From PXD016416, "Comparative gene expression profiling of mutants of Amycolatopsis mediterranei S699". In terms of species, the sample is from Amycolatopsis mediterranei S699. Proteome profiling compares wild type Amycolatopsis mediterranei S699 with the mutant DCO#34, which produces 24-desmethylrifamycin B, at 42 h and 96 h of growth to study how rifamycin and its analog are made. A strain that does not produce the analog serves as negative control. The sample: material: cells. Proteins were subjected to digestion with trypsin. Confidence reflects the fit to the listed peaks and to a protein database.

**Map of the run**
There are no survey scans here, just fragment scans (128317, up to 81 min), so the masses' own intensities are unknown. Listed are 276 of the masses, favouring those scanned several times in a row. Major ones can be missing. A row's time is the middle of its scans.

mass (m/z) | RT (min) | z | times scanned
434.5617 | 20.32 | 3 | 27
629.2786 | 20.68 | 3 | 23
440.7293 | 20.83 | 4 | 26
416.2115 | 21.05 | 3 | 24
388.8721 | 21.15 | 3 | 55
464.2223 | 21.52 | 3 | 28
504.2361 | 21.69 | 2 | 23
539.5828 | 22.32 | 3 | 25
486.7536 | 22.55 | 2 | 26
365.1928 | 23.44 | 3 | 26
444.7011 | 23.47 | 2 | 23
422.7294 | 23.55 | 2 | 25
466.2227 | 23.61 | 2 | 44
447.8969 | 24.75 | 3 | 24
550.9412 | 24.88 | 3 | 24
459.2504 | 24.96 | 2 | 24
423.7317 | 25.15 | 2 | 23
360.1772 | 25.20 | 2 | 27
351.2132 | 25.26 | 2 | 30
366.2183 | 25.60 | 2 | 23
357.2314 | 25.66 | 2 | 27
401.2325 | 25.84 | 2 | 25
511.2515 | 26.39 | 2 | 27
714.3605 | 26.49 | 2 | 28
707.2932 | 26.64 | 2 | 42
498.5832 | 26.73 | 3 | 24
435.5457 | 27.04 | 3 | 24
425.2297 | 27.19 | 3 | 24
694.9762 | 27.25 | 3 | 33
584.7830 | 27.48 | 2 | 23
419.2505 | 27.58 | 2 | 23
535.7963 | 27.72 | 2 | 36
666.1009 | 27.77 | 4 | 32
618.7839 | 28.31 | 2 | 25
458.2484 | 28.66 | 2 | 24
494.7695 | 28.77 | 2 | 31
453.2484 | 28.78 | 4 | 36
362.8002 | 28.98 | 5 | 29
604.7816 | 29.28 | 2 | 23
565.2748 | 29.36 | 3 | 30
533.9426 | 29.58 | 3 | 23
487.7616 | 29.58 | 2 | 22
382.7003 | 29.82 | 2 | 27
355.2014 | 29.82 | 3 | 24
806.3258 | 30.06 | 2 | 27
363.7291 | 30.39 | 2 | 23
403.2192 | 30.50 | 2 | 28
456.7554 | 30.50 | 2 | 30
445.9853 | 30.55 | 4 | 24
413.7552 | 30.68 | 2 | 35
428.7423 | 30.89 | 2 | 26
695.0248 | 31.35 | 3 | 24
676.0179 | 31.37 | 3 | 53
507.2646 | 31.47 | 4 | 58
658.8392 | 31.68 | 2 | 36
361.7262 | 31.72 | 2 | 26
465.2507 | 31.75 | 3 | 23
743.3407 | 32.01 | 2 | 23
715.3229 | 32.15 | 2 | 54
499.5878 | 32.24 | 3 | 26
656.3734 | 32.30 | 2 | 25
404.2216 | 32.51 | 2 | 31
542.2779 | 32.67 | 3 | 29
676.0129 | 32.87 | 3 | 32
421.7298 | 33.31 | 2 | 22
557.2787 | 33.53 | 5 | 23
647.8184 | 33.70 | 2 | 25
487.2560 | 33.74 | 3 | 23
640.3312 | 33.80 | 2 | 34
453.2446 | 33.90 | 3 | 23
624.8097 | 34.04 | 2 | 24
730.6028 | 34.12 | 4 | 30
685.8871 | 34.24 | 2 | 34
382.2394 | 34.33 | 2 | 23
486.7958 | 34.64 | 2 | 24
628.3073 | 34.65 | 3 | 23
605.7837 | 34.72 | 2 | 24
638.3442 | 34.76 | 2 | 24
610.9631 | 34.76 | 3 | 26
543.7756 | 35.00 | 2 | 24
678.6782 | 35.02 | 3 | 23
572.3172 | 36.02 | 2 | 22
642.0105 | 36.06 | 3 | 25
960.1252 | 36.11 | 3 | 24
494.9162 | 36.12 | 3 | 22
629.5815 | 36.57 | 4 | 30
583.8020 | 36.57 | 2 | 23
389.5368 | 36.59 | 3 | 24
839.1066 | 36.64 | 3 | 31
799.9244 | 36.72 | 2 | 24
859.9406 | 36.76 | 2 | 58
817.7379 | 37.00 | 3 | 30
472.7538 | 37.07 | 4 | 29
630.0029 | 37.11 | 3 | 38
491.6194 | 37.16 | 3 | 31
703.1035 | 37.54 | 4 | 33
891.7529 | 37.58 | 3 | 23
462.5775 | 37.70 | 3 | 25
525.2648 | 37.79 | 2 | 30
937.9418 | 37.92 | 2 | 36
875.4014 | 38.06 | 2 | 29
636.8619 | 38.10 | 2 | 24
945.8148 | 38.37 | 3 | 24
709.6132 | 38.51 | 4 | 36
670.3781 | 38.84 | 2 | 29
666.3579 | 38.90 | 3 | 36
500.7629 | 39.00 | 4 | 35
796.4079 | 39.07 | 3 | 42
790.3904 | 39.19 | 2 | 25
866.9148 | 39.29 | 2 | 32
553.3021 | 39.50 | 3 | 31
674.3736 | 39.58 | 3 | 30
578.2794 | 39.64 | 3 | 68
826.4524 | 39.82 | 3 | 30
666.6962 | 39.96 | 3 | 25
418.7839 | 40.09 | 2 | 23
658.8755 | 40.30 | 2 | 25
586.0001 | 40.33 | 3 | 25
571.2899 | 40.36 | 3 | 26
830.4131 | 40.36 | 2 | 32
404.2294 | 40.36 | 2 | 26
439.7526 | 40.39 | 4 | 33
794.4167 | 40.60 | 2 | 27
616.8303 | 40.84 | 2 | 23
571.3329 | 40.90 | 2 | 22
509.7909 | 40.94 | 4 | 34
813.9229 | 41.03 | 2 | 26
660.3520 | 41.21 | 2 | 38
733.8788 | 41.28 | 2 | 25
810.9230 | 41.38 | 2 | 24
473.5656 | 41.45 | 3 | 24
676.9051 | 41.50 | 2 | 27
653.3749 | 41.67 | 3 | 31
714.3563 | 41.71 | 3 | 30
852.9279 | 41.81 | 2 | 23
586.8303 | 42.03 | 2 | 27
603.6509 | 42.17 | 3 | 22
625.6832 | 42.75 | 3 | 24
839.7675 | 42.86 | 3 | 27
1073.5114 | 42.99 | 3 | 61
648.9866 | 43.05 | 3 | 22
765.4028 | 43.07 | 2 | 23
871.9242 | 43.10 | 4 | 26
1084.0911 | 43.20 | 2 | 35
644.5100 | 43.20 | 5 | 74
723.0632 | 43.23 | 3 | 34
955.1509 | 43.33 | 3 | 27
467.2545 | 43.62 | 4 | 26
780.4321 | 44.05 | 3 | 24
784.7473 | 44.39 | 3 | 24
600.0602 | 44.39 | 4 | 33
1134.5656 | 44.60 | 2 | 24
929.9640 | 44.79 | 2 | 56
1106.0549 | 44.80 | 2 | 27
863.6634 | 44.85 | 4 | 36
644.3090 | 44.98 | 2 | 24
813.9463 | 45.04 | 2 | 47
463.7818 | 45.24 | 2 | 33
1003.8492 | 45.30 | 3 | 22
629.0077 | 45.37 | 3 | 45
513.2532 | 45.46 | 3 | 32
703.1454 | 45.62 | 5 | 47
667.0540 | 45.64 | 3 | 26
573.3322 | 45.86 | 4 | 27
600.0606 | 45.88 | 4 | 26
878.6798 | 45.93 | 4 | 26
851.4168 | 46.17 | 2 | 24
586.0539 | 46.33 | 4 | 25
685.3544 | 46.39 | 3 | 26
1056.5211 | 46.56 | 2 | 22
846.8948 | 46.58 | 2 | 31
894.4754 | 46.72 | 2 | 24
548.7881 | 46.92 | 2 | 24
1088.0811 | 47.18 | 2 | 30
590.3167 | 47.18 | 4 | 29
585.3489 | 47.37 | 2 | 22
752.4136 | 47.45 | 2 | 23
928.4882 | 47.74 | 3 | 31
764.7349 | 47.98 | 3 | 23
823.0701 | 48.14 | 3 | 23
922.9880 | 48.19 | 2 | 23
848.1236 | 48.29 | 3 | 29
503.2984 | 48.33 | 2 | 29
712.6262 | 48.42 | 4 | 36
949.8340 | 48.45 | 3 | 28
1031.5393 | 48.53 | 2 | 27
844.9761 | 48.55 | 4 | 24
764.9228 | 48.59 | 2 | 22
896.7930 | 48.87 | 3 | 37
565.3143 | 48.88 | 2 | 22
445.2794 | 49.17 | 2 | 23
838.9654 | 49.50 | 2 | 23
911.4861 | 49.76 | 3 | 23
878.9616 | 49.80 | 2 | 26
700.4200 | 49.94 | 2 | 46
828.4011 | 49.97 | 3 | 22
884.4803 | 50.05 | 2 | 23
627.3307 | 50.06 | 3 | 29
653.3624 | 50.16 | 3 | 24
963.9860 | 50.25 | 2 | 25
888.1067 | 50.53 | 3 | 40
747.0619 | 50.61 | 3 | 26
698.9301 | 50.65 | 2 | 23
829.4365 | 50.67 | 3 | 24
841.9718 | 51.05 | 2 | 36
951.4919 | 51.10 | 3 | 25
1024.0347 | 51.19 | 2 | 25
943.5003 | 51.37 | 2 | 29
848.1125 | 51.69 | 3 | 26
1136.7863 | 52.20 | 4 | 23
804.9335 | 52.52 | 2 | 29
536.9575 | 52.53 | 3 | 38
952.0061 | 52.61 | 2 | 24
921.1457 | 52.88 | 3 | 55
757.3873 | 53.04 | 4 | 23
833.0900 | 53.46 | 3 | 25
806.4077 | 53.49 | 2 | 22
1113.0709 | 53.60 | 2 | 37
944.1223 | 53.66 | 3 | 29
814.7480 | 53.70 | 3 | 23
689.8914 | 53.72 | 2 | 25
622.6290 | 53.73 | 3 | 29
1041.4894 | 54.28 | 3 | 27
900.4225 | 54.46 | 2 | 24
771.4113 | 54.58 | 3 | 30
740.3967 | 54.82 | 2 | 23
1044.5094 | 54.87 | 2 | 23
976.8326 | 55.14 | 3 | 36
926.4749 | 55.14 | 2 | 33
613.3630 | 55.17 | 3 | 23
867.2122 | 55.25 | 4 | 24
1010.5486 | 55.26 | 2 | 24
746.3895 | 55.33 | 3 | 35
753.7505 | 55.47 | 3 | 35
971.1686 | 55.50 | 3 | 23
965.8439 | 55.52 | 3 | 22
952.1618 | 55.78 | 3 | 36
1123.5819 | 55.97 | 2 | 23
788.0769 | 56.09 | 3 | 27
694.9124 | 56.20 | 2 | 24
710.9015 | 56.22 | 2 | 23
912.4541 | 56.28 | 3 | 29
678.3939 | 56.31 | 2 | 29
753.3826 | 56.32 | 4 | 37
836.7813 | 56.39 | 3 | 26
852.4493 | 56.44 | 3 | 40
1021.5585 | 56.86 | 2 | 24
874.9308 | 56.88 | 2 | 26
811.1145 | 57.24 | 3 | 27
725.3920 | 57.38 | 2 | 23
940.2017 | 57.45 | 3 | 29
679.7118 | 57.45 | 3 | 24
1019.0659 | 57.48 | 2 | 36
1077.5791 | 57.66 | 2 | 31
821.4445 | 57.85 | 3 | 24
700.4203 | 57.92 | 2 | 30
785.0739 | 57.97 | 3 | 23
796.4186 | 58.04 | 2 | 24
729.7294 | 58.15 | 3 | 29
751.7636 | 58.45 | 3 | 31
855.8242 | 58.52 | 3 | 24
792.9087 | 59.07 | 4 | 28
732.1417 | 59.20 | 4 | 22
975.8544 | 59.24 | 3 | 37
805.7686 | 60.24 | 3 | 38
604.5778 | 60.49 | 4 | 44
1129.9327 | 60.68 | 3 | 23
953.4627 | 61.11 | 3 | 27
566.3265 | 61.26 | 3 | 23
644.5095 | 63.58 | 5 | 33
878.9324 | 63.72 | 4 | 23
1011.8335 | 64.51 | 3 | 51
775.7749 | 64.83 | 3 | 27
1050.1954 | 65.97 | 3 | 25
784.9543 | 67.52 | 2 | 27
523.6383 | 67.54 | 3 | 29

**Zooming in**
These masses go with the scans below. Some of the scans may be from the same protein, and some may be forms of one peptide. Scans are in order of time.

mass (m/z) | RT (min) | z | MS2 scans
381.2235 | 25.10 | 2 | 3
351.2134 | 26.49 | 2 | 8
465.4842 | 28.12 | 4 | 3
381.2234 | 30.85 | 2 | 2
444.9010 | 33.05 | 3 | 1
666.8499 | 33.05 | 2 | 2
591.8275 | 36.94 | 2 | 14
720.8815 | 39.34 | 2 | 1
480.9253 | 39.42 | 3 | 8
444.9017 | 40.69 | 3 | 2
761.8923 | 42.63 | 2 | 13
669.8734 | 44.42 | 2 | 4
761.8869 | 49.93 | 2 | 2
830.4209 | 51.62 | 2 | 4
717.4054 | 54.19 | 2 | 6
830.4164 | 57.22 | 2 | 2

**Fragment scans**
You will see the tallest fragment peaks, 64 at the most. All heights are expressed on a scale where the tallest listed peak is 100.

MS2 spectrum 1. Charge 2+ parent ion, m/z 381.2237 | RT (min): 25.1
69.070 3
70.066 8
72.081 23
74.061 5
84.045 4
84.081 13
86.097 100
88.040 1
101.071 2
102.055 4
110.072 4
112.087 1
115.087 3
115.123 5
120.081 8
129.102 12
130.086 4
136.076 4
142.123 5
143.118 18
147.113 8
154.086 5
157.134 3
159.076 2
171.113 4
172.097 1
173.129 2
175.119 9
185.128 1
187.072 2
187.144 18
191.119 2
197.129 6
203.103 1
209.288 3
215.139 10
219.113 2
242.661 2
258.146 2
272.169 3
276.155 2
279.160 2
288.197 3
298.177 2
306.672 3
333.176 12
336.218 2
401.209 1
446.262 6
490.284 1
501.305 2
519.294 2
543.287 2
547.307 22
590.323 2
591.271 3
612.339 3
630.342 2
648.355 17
Fragment annotation: 147.11 (y1), 276.16 (y2), 333.18 (y3), 446.26 (y4), 547.31 (y5), 648.36 (y6), 215.14 (b2), 129.10 (y1-H2O), 130.09 (y1-NH3), 258.15 (y2-H2O), 630.34 (y6-H2O), 197.13 (b2-H2O), 298.18 (b3-H2O), 187.14 (a2), 143.12 (int(LG-CO)), 159.08 (int(GE-CO)), 171.11 (int(LG)), 187.07 (int(GE)), 203.10 (int(TT)), 74.06 (imm T), 84.05 (imm E-H2O), 84.08 (imm K-NH3), 86.10 (imm L/I), 102.06 (imm E)
Leading candidate: ITTLGEK [high, 99%]
Protein: Adenosine kinase (RAM_11155, A0A9R0U7K0)

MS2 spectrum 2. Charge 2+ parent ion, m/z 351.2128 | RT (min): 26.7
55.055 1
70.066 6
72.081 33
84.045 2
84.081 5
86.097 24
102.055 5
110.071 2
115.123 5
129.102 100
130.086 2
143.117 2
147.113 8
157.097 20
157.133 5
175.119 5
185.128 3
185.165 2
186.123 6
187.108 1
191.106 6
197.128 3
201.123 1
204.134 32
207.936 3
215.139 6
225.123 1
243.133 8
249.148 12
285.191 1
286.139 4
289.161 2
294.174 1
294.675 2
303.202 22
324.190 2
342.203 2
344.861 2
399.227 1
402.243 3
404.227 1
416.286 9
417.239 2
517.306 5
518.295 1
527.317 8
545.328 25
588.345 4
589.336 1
Fragment annotation: 147.11 (y1), 204.13 (y2), 303.20 (y3), 416.29 (y4), 545.33 (y5), 157.10 (b2), 286.14 (b3), 399.23 (b4), 130.09 (y1-NH3), 186.12 (y2-H2O), 187.11 (y2-NH3), 285.19 (y3-H2O), 527.32 (y5-H2O), 129.10 (a2), 342.20 (prec-H2O++), 215.14 (int(EI-CO)), 225.12 (int(EI-H2O)), 243.13 (int(EI)), 72.08 (imm V), 84.05 (imm E-H2O), 84.08 (imm K-NH3), 86.10 (imm L/I), 102.06 (imm E)
Leading candidate: GVEIVGK [high, 99%]
Protein: Adenosine kinase (RAM_11155, A0A9R0U7K0)

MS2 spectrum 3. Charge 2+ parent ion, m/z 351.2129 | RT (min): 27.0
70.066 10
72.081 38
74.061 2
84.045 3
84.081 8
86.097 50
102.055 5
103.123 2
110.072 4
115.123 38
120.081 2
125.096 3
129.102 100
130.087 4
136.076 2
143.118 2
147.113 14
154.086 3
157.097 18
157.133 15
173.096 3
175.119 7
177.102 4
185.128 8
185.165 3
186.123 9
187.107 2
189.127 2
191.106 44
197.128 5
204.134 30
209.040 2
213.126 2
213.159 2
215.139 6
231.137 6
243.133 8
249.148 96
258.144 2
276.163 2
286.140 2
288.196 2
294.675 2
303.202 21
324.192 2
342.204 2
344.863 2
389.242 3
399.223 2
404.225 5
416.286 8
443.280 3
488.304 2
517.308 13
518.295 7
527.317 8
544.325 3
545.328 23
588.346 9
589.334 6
The same precursor as scan 2 and at about the same time. The peaks in common include scan 2's b2, b3, b4, y1, y2, y3, y4 and y5.
Fragment annotation: 147.11 (y1), 204.13 (y2), 303.20 (y3), 416.29 (y4), 545.33 (y5), 157.10 (b2), 286.14 (b3), 399.22 (b4), 130.09 (y1-NH3), 186.12 (y2-H2O), 187.11 (y2-NH3), 527.32 (y5-H2O), 129.10 (a2), 258.14 (a3), 342.20 (prec-H2O++), 185.17 (int(IV-CO)), 213.16 (int(IV)), 215.14 (int(EI-CO)), 243.13 (int(EI)), 72.08 (imm V), 84.05 (imm E-H2O), 84.08 (imm K-NH3), 86.10 (imm L/I), 102.06 (imm E)
Leading candidate: GVEIVGK [high, 99%]
Protein: Adenosine kinase (RAM_11155, A0A9R0U7K0)

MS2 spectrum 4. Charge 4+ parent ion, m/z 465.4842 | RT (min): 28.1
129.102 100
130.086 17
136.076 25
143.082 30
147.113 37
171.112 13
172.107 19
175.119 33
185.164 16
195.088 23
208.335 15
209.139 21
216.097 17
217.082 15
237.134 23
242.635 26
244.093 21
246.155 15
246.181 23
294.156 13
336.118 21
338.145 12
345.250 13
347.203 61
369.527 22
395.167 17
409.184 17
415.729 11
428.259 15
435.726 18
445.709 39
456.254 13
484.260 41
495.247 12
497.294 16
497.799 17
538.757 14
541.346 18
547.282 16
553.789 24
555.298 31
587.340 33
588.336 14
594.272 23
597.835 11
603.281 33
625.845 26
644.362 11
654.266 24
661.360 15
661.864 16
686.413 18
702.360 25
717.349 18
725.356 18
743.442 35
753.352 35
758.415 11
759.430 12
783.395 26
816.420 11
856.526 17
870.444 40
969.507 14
Fragment annotation: 175.12 (y1), 246.16 (y2), 347.20 (y3), 484.26 (y4), 242.64 (y4++), 555.30 (y5), 870.44 (y8), 435.73 (y8++), 969.51 (y9), 553.79 (y10++), 369.53 (y10+++), 195.09 (b2), 294.16 (b3), 409.18 (b4), 753.35 (b8), 445.71 (b9++), 495.25 (b10++), 538.76 (b11++), 603.28 (b12++), 594.27 (b12-H2O++), 725.36 (a8), 171.11 (int(VA)), 209.14 (int(VH-CO)), 217.08 (int(DT)), 237.13 (int(VH))
Leading candidate: HGVDTSGVHVSEVAHTAR [high, 99%]
Protein: Adenosine kinase (RAM_11155, A0A9R0U7K0)

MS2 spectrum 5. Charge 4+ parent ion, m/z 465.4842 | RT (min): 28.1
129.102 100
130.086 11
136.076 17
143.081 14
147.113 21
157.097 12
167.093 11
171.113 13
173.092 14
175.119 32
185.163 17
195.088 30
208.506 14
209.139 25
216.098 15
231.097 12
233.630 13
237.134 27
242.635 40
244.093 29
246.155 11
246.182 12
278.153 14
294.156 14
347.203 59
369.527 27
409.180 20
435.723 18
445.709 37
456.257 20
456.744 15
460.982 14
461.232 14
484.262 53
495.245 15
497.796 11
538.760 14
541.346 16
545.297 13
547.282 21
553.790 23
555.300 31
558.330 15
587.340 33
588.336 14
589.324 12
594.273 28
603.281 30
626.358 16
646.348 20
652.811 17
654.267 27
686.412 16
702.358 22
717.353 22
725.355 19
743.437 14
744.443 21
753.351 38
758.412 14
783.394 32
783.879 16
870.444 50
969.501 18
The same precursor as scan 4 and at about the same time. Shared peaks include that scan's y4, y4++, y5, y8, y8++, y9, y10++ and y10+++.
Fragment annotation: 175.12 (y1), 246.16 (y2), 347.20 (y3), 484.26 (y4), 242.64 (y4++), 555.30 (y5), 278.15 (y5++), 870.44 (y8), 435.72 (y8++), 969.50 (y9), 553.79 (y10++), 369.53 (y10+++), 783.39 (y15++), 195.09 (b2), 294.16 (b3), 409.18 (b4), 753.35 (b8), 445.71 (b9++), 495.25 (b10++), 538.76 (b11++), 603.28 (b12++), 652.81 (b13++), 233.63 (y4-H2O++), 717.35 (y14-NH3++), 594.27 (b12-H2O++), 167.09 (a2), 725.36 (a8), 460.98 (prec-H2O++++), 461.23 (prec-NH3++++), 129.10 (int(GV-CO)), 157.10 (int(GV)), 171.11 (int(VA)), 173.09 (int(TA)), 209.14 (int(VH-CO)), 237.13 (int(VH))
Leading candidate: HGVDTSGVHVSEVAHTAR [high, 99%]
Protein: Adenosine kinase (RAM_11155, A0A9R0U7K0)

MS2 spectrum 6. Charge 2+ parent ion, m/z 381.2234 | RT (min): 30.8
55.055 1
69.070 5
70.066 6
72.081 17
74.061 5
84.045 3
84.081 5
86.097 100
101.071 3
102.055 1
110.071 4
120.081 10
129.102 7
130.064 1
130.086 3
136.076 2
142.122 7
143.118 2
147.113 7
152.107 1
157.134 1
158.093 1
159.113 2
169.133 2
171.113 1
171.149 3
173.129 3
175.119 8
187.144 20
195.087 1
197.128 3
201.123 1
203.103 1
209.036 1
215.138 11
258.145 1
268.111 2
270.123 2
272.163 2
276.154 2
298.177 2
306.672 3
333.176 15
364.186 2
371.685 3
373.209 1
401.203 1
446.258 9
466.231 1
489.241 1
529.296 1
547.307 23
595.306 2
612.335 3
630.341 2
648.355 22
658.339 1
Same precursor as scan 1, but 6 min later. Recurring here: that scan's b2, y1, y2, y3, y4, y5 and y6.
Fragment annotation: 147.11 (y1), 276.15 (y2), 333.18 (y3), 446.26 (y4), 547.31 (y5), 648.36 (y6), 215.14 (b2), 129.10 (y1-H2O), 130.09 (y1-NH3), 258.15 (y2-H2O), 529.30 (y5-H2O), 630.34 (y6-H2O), 197.13 (b2-H2O), 298.18 (b3-H2O), 187.14 (a2), 143.12 (int(LG-CO)), 171.11 (int(LG)), 203.10 (int(TT)), 373.21 (int(TTLG)), 401.20 (int(TLGE)), 74.06 (imm T), 84.05 (imm E-H2O), 84.08 (imm K-NH3), 86.10 (imm L/I), 102.06 (imm E)
Leading candidate: ITTLGEK [high, 99%]
Protein: Adenosine kinase (RAM_11155, A0A9R0U7K0)

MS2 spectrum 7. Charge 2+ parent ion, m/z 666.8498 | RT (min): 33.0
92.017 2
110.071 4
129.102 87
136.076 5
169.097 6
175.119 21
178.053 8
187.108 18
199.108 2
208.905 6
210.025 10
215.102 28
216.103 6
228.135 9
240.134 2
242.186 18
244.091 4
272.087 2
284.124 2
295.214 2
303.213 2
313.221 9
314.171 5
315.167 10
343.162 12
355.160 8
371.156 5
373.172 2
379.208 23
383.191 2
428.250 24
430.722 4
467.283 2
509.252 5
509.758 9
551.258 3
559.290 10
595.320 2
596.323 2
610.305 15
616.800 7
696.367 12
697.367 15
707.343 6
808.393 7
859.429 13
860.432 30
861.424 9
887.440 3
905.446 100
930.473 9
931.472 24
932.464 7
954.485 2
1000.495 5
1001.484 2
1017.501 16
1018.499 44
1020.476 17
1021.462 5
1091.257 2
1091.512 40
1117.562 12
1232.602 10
Fragment annotation: 175.12 (y1), 379.21 (y3), 551.26 (y5), 707.34 (y7), 808.39 (y8), 905.45 (y9), 1020.48 (y10), 1091.51 (y11), 610.31 (y12++), 242.19 (b2), 313.22 (b3), 428.25 (b4), 954.49 (b10), 887.44 (y9-H2O), 295.21 (b3-H2O), 284.12 (int(ADP)), 315.17 (int(KAD)), 371.16 (int(DPTG))
Leading candidate: LKADPTGVGDGFR [high, 99%]
Protein: Adenosine kinase (RAM_11155, A0A9R0U7K0)
Apparently also in the isolation window: VDVSAYTEYKR (2+, m/z 665.84): 215.10 (b2), 303.21 (y2), 314.17 (b3), 595.32 (y4), 696.37 (y5), 859.43 (y6), 1017.50 (y8)

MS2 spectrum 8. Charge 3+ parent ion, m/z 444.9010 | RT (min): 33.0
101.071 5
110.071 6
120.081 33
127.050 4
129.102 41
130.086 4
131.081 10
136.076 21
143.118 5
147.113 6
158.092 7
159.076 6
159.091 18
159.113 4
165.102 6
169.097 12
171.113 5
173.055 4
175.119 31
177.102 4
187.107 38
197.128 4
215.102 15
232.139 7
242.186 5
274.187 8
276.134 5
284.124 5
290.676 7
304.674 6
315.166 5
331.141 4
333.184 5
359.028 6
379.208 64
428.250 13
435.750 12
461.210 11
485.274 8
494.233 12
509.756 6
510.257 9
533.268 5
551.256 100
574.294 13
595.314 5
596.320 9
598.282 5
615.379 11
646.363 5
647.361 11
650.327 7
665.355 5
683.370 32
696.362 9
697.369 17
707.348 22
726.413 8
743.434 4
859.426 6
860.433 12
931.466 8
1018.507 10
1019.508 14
The same neutral mass as scan 7, in a different charge state and at about the same time. Recurring here: that scan's b2, b4, y1, y3, y5 and y7.
Fragment annotation: 175.12 (y1), 379.21 (y3), 494.23 (y4), 551.26 (y5), 276.13 (y5++), 650.33 (y6), 707.35 (y7), 242.19 (b2), 428.25 (b4), 683.37 (b7), 158.09 (y1-NH3), 304.67 (b6-H2O++), 665.36 (b7-H2O), 333.18 (b7-H2O++), 131.08 (int(TG-CO)), 159.08 (int(TG)), 173.06 (int(GD)), 284.12 (int(ADP)), 315.17 (int(KAD)), 120.08 (imm F)
Leading candidate: LKADPTGVGDGFR [high, 99%]
Protein: Adenosine kinase (RAM_11155, A0A9R0U7K0)

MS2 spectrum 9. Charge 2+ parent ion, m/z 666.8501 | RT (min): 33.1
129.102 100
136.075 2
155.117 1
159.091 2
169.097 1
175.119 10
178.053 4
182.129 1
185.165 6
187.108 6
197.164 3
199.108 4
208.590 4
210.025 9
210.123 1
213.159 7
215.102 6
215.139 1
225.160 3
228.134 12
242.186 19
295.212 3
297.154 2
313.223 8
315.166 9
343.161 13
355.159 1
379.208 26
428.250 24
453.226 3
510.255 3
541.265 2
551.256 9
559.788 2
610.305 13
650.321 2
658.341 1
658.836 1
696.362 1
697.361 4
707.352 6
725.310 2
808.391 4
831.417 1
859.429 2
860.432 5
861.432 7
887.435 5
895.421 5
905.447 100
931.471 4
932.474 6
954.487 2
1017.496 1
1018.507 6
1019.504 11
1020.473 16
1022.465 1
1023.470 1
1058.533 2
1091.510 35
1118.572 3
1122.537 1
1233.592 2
Same precursor as scan 7 and at about the same time. The peaks in common include scan 7's y3, y5, y7, y8, y9, y10, y11 and y12++.
Fragment annotation: 175.12 (y1), 379.21 (y3), 551.26 (y5), 650.32 (y6), 707.35 (y7), 808.39 (y8), 905.45 (y9), 453.23 (y9++), 1020.47 (y10), 1091.51 (y11), 610.31 (y12++), 242.19 (b2), 313.22 (b3), 428.25 (b4), 954.49 (b10), 887.44 (y9-H2O), 225.16 (b2-NH3), 295.21 (b3-H2O), 658.34 (prec-NH3++), 199.11 (int(PT)), 315.17 (int(KAD))
Leading candidate: LKADPTGVGDGFR [high, 99%]
Protein: Adenosine kinase (RAM_11155, A0A9R0U7K0)

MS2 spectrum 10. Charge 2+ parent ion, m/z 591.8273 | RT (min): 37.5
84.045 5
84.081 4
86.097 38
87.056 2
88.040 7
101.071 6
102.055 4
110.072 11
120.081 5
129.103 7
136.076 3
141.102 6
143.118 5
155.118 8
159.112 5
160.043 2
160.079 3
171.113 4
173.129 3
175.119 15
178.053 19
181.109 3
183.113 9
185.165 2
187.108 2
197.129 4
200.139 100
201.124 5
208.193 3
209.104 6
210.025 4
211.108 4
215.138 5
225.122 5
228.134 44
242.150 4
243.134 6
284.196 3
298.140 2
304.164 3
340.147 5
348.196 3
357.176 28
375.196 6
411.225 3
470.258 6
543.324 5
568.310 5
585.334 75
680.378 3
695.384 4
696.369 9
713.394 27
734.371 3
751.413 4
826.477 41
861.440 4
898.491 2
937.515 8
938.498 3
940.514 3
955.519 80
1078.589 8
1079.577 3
Fragment annotation: 175.12 (y1), 304.16 (y2), 375.20 (y3), 585.33 (y5), 713.39 (y6), 826.48 (y7), 955.52 (y8), 228.13 (b2), 357.18 (b3), 470.26 (b4), 568.31 (y5-NH3), 696.37 (y6-NH3), 348.20 (y6-H2O++), 937.52 (y8-H2O), 938.50 (y8-NH3), 211.11 (b2-NH3), 340.15 (b3-NH3), 87.06 (a1), 200.14 (a2), 215.14 (int(IE-CO)), 225.12 (int(IE-H2O)), 242.15 (int(LQ)), 243.13 (int(IE)), 411.23 (int(PIAE)), 84.05 (imm E-H2O), 86.10 (imm L/I), 101.07 (imm Q), 102.06 (imm E)
Leading candidate: NIELQPIAER [high, 99%]
Protein: Adenosine kinase (RAM_11155, A0A9R0U7K0)

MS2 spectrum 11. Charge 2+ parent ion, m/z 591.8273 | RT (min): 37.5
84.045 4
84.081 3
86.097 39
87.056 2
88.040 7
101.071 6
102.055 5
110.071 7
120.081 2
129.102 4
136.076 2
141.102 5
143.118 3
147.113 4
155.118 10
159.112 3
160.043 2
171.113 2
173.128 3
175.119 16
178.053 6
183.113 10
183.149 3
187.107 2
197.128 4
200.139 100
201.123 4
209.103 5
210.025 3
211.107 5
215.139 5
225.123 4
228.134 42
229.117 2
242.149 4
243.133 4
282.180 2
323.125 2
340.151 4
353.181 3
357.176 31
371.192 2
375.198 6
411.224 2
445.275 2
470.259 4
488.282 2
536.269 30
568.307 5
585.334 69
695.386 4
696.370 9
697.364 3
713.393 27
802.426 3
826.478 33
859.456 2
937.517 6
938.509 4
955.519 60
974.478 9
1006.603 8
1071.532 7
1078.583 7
Same precursor as scan 10 and at about the same time. The peaks in common include scan 10's b3, b4, y1, y3, y5, y6, y7 and y8.
Fragment annotation: 175.12 (y1), 375.20 (y3), 488.28 (y4), 585.33 (y5), 713.39 (y6), 826.48 (y7), 955.52 (y8), 228.13 (b2), 357.18 (b3), 470.26 (b4), 568.31 (y5-NH3), 696.37 (y6-NH3), 937.52 (y8-H2O), 211.11 (b2-NH3), 340.15 (b3-NH3), 87.06 (a1), 200.14 (a2), 215.14 (int(IE-CO)), 225.12 (int(IE-H2O)), 242.15 (int(LQ)), 243.13 (int(IE)), 282.18 (int(PIA)), 353.18 (int(ELQ-H2O)), 371.19 (int(ELQ)), 411.22 (int(PIAE)), 84.05 (imm E-H2O), 86.10 (imm L/I), 101.07 (imm Q), 102.06 (imm E)
Leading candidate: NIELQPIAER [high, 99%]
Protein: Adenosine kinase (RAM_11155, A0A9R0U7K0)

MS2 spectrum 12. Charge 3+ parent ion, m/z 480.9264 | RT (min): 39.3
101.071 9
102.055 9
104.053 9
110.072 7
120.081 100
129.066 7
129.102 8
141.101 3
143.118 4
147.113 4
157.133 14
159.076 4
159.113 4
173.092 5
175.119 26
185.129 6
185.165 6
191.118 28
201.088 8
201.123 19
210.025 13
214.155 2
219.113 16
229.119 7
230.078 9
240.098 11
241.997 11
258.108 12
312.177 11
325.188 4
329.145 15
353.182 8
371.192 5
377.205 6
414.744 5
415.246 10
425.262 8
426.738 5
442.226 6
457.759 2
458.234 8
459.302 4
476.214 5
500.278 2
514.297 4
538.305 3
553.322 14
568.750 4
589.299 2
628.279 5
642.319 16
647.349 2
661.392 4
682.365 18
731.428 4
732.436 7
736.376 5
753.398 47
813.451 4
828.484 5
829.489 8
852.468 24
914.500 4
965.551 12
Fragment annotation: 175.12 (y1), 312.18 (y2), 425.26 (y3), 553.32 (y4), 682.37 (y5), 753.40 (y6), 377.21 (y6++), 852.47 (y7), 426.74 (y7++), 965.55 (y8), 647.35 (y11++), 219.11 (b2), 476.21 (b4), 589.30 (b5), 736.38 (y6-NH3), 538.31 (y9-H2O++), 191.12 (a2), 173.09 (int(AE-CO)), 201.09 (int(AE)), 240.10 (int(EQ-H2O)), 258.11 (int(EQ)), 329.15 (int(AEQ)), 353.18 (int(EQL-H2O)), 371.19 (int(EQL)), 101.07 (imm Q), 102.06 (imm E), 110.07 (imm H), 120.08 (imm F)
Leading candidate: FAEQLVAEQLHR [high, 99%]
Protein: Adenosine kinase (RAM_11155, A0A9R0U7K0)

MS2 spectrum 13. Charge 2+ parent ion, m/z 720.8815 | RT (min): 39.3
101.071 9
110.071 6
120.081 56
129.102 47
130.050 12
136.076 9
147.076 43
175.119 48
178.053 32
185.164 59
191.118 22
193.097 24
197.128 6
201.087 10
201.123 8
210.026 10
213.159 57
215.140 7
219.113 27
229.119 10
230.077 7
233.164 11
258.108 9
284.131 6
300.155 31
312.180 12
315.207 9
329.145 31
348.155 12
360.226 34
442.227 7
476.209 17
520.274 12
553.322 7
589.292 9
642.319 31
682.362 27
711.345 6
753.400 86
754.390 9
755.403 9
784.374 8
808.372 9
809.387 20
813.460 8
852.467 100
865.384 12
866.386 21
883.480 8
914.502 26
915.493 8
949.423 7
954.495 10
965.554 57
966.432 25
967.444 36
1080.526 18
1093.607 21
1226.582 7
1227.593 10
Same neutral mass as scan 12, at another charge and at about the same time. Shared peaks include that scan's b5, y1, y2, y4, y5, y6, y7 and y8.
Fragment annotation: 175.12 (y1), 312.18 (y2), 553.32 (y4), 682.36 (y5), 753.40 (y6), 852.47 (y7), 965.55 (y8), 1093.61 (y9), 219.11 (b2), 348.16 (b3), 476.21 (b4), 589.29 (b5), 191.12 (a2), 300.16 (int(VAE)), 329.15 (int(AEQ)), 442.23 (int(AEQL)), 101.07 (imm Q), 110.07 (imm H), 120.08 (imm F)
Leading candidate: FAEQLVAEQLHR [high, 99%]
Protein: Adenosine kinase (RAM_11155, A0A9R0U7K0)
Apparently also in the isolation window: LVFLTGPGHGGQGAQ (2+, m/z 719.87): 147.08 (y1), 213.16 (b2), 360.23 (b3), 808.37 (y9), 966.43 (y11), 1226.58 (y13)

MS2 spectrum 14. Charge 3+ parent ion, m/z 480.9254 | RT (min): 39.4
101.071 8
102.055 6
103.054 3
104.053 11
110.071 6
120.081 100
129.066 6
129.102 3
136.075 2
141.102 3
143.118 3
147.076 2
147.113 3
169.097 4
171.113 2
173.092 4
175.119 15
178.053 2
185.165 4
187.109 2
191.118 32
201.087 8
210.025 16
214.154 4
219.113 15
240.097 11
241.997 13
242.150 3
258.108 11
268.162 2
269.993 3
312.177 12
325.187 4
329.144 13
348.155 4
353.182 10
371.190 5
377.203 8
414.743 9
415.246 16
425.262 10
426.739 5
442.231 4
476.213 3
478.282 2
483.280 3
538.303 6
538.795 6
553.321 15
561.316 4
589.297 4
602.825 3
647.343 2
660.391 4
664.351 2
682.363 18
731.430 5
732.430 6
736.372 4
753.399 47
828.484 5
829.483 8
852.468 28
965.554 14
Same precursor as scan 12 and at about the same time. Shared peaks include scan 12's y4, y5, y6, y6++, y7, y7++, y8 and y11++.
Fragment annotation: 175.12 (y1), 312.18 (y2), 425.26 (y3), 553.32 (y4), 682.36 (y5), 753.40 (y6), 377.20 (y6++), 852.47 (y7), 426.74 (y7++), 965.55 (y8), 483.28 (y8++), 647.34 (y11++), 219.11 (b2), 348.16 (b3), 476.21 (b4), 589.30 (b5), 664.35 (y5-H2O), 736.37 (y6-NH3), 538.30 (y9-H2O++), 538.80 (y9-NH3++), 602.83 (y10-H2O++), 191.12 (a2), 143.12 (int(VA-CO)), 171.11 (int(VA)), 173.09 (int(AE-CO)), 201.09 (int(AE)), 214.15 (int(QL-CO)), 240.10 (int(EQ-H2O)), 242.15 (int(QL)), 258.11 (int(EQ)), 329.14 (int(AEQ)), 353.18 (int(EQL-H2O)), 371.19 (int(EQL)), 442.23 (int(AEQL)), 101.07 (imm Q), 102.06 (imm E), 110.07 (imm H), 120.08 (imm F)
Leading candidate: FAEQLVAEQLHR [high, 99%]
Protein: Adenosine kinase (RAM_11155, A0A9R0U7K0)

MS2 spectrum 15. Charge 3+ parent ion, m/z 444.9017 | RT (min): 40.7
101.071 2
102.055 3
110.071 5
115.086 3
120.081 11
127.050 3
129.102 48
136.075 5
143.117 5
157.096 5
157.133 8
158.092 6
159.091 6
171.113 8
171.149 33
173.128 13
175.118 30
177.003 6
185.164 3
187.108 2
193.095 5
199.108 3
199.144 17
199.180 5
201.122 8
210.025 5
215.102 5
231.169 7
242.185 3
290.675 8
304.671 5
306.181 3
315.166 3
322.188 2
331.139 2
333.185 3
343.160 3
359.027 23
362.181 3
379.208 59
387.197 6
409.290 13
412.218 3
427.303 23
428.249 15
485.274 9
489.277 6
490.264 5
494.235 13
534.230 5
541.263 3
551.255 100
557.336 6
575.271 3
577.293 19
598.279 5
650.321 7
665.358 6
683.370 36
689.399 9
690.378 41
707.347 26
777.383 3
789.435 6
The same neutral mass as scan 7, in a different charge state, but 8 min later. Shared peaks include that scan's b2, b4, y1, y3, y5 and y7.
Fragment annotation: 175.12 (y1), 322.19 (y2), 379.21 (y3), 494.24 (y4), 551.26 (y5), 650.32 (y6), 707.35 (y7), 242.19 (b2), 428.25 (b4), 683.37 (b7), 158.09 (y1-NH3), 362.18 (y3-NH3), 534.23 (y5-NH3), 304.67 (b6-H2O++), 665.36 (b7-H2O), 333.19 (b7-H2O++), 129.10 (int(GV-CO)), 157.10 (int(GV)), 171.11 (int(PT-CO)), 199.11 (int(PT)), 315.17 (int(KAD)), 412.22 (int(KADP)), 120.08 (imm F)
Leading candidate: LKADPTGVGDGFR [high, 98%]
Protein: Adenosine kinase (RAM_11155, A0A9R0U7K0)

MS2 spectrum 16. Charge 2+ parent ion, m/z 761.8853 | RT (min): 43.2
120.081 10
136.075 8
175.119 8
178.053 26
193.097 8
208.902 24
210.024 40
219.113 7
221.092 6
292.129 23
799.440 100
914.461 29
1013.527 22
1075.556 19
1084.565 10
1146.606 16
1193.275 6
Fragment annotation: 175.12 (y1), 799.44 (y7), 914.46 (y8), 1013.53 (y9), 1084.57 (y10), 221.09 (b2), 292.13 (b3), 193.10 (a2), 219.11 (int(AF)), 120.08 (imm F), 136.08 (imm Y)
Leading candidate: GYAFAVDPSQQLAR [high, 99%]
Protein: Adenosine kinase (RAM_11155, A0A9R0U7K0)

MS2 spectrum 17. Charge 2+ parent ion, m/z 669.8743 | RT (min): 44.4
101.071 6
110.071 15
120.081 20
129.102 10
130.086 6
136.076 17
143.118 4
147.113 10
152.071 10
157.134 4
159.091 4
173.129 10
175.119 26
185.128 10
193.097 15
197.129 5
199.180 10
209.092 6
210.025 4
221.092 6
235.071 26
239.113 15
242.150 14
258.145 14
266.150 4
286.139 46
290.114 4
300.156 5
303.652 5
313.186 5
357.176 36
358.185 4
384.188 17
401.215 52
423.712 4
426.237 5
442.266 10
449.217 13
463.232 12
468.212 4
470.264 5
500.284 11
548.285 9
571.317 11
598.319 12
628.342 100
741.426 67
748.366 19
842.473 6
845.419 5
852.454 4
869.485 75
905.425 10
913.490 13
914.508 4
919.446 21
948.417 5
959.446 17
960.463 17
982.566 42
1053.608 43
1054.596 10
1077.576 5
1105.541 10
Fragment annotation: 175.12 (y1), 401.22 (y3), 500.28 (y4), 571.32 (y5), 628.34 (y6), 741.43 (y7), 869.49 (y8), 982.57 (y9), 1053.61 (y10), 286.14 (b3), 357.18 (b4), 470.26 (b5), 598.32 (b6), 384.19 (y3-NH3), 852.45 (y8-NH3), 426.24 (y8-H2O++), 258.15 (a3), 442.27 (a5), 157.13 (int(IA-CO)), 185.13 (int(IA)), 197.13 (int(VP)), 242.15 (int(LQ)), 313.19 (int(ALQ)), 101.07 (imm Q)
Leading candidate: DGIALQIGAVPER [high, 99%]
Protein: Adenosine kinase (RAM_11155, A0A9R0U7K0)

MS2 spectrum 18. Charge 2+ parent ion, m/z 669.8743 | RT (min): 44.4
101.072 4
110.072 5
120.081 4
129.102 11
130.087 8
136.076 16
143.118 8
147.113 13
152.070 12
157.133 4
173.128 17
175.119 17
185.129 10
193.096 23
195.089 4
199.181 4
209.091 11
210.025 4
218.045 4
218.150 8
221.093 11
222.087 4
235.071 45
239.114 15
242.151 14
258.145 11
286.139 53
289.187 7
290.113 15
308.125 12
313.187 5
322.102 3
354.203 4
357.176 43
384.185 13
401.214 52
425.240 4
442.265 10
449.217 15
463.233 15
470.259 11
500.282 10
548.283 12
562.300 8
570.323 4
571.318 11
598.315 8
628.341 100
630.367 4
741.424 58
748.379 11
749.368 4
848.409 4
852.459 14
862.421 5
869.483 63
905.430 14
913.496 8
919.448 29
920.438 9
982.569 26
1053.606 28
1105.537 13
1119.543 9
The same precursor as scan 17 and at about the same time. Shared peaks include that scan's y3, y4, y5, y6, y7, y8, y9 and y10.
Fragment annotation: 175.12 (y1), 401.21 (y3), 500.28 (y4), 571.32 (y5), 628.34 (y6), 741.42 (y7), 869.48 (y8), 982.57 (y9), 1053.61 (y10), 286.14 (b3), 357.18 (b4), 470.26 (b5), 598.32 (b6), 384.19 (y3-NH3), 852.46 (y8-NH3), 258.15 (a3), 442.27 (a5), 570.32 (a6), 157.13 (int(IA-CO)), 185.13 (int(IA)), 242.15 (int(LQ)), 313.19 (int(ALQ)), 101.07 (imm Q)
Leading candidate: DGIALQIGAVPER [high, 99%]
Protein: Adenosine kinase (RAM_11155, A0A9R0U7K0)

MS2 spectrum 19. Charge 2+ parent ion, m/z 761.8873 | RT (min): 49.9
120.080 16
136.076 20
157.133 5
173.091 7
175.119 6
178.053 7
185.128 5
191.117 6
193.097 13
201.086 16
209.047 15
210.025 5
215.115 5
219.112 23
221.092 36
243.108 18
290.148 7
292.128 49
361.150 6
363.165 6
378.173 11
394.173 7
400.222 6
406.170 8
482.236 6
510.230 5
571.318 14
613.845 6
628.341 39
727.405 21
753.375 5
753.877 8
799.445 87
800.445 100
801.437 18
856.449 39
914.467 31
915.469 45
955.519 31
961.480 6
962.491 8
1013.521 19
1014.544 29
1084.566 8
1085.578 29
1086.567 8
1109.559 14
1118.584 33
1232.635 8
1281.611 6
Same precursor as scan 16, but 7 min later. Recurring here: scan 16's b2, b3, y1, y7, y8, y9 and y10.
Fragment annotation: 175.12 (y1), 799.45 (y7), 400.22 (y7++), 914.47 (y8), 1013.52 (y9), 1084.57 (y10), 221.09 (b2), 292.13 (b3), 510.23 (b5), 193.10 (a2), 482.24 (a5), 753.38 (prec-NH3++), 290.15 (int(AFA)), 120.08 (imm F), 136.08 (imm Y), 753.88 (prec-NH3++ isotope)
Leading candidate: GYAFAVDPSQQLAR [high, 99%]
Protein: Adenosine kinase (RAM_11155, A0A9R0U7K0)

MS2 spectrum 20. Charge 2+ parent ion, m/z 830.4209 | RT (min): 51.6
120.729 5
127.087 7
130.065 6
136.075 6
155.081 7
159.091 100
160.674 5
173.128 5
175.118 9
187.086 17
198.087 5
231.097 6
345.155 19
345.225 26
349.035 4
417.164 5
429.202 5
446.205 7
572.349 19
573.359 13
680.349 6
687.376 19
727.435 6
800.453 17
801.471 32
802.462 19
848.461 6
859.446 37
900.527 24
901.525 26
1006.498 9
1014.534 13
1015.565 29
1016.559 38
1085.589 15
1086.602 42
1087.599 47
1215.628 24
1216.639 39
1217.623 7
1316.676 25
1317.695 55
Fragment annotation: 175.12 (y1), 345.23 (y3), 572.35 (y5), 687.38 (y6), 800.45 (y7), 1085.59 (y10), 345.16 (b3), 446.21 (b4), 159.09 (imm W)
Leading candidate: TGWTEADVLDQVGLR [high, 99%]
Protein: Adenosine kinase (RAM_11155, A0A9R0U7K0)

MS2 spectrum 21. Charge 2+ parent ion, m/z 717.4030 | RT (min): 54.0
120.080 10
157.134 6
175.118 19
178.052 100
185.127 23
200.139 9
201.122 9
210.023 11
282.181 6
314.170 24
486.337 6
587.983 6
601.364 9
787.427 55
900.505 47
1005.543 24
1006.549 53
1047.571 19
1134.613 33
Fragment annotation: 175.12 (y1), 486.34 (y4), 601.36 (y5), 787.43 (y7), 900.51 (y8), 1047.57 (y9), 1134.61 (y10), 282.18 (b3-H2O), 157.13 (int(LA-CO)), 185.13 (int(LA)), 201.12 (int(SL)), 120.08 (imm F)
Leading candidate: VSLSFLADDLVVR [high, 99%]
Protein: Adenosine kinase (RAM_11155, A0A9R0U7K0)

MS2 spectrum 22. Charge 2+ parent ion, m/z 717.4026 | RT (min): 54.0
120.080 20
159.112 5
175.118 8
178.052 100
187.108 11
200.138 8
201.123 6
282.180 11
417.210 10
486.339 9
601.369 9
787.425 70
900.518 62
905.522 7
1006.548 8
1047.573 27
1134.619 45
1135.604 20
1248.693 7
Same precursor as scan 21 and at about the same time. Recurring here: that scan's y1, y4, y5, y7, y8, y9 and y10.
Fragment annotation: 175.12 (y1), 486.34 (y4), 601.37 (y5), 787.43 (y7), 900.52 (y8), 1047.57 (y9), 1134.62 (y10), 187.11 (b2), 282.18 (b3-H2O), 159.11 (a2), 201.12 (int(SL)), 120.08 (imm F)
Leading candidate: VSLSFLADDLVVR [high, 99%]
Protein: Adenosine kinase (RAM_11155, A0A9R0U7K0)

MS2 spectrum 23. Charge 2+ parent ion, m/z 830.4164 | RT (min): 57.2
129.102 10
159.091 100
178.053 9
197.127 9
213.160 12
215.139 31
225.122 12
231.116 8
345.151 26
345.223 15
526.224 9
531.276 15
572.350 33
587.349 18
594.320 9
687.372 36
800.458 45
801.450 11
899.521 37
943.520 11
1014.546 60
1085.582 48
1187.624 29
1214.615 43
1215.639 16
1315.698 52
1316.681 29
The same precursor as scan 20, but 6 min later. Shared peaks include scan 20's b3, y3, y5, y6, y7 and y10.
Fragment annotation: 345.22 (y3), 572.35 (y5), 687.37 (y6), 800.46 (y7), 899.52 (y8), 1014.55 (y9), 1085.58 (y10), 1214.62 (y11), 1315.70 (y12), 345.15 (b3), 213.16 (int(VL)), 159.09 (imm W)
Leading candidate: TGWTEADVLDQVGLR [fairly high, 90%]
Protein: Adenosine kinase (RAM_11155, A0A9R0U7K0)

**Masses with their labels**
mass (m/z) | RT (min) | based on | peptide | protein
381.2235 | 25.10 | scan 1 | ITTLGEK | Adenosine kinase (A0A9R0U7K0)
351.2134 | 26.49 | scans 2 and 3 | GVEIVGK | Adenosine kinase (A0A9R0U7K0)
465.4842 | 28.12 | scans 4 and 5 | HGVDTSGVHVSEVAHTAR | Adenosine kinase (A0A9R0U7K0)
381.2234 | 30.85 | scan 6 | ITTLGEK | Adenosine kinase (A0A9R0U7K0)
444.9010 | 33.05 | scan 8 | LKADPTGVGDGFR | Adenosine kinase (A0A9R0U7K0)
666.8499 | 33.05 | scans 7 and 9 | LKADPTGVGDGFR | Adenosine kinase (A0A9R0U7K0)
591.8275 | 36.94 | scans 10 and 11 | NIELQPIAER | Adenosine kinase (A0A9R0U7K0)
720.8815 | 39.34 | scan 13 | FAEQLVAEQLHR | Adenosine kinase (A0A9R0U7K0)
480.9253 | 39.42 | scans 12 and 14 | FAEQLVAEQLHR | Adenosine kinase (A0A9R0U7K0)
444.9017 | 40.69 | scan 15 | LKADPTGVGDGFR | Adenosine kinase (A0A9R0U7K0)
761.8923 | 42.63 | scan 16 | GYAFAVDPSQQLAR | Adenosine kinase (A0A9R0U7K0)
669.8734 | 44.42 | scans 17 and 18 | DGIALQIGAVPER | Adenosine kinase (A0A9R0U7K0)
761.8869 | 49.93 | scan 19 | GYAFAVDPSQQLAR | Adenosine kinase (A0A9R0U7K0)
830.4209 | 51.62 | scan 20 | TGWTEADVLDQVGLR | Adenosine kinase (A0A9R0U7K0)
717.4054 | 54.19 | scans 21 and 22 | VSLSFLADDLVVR | Adenosine kinase (A0A9R0U7K0)
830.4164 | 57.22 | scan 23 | TGWTEADVLDQVGLR | Adenosine kinase (A0A9R0U7K0)

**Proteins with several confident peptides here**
- Scans 1, 2, 3, 4, 5, 6, 7, 8, 9, 10, 11, 12, 13, 14, 15, 16, 17, 18, 19, 20, 21, 22 and 23: 10 peptides of Adenosine kinase (RAM_11155, A0A9R0U7K0). These scans cover residues 17-41, 80-97, 122-131, 159-172 and 202-256 of its 322 residues.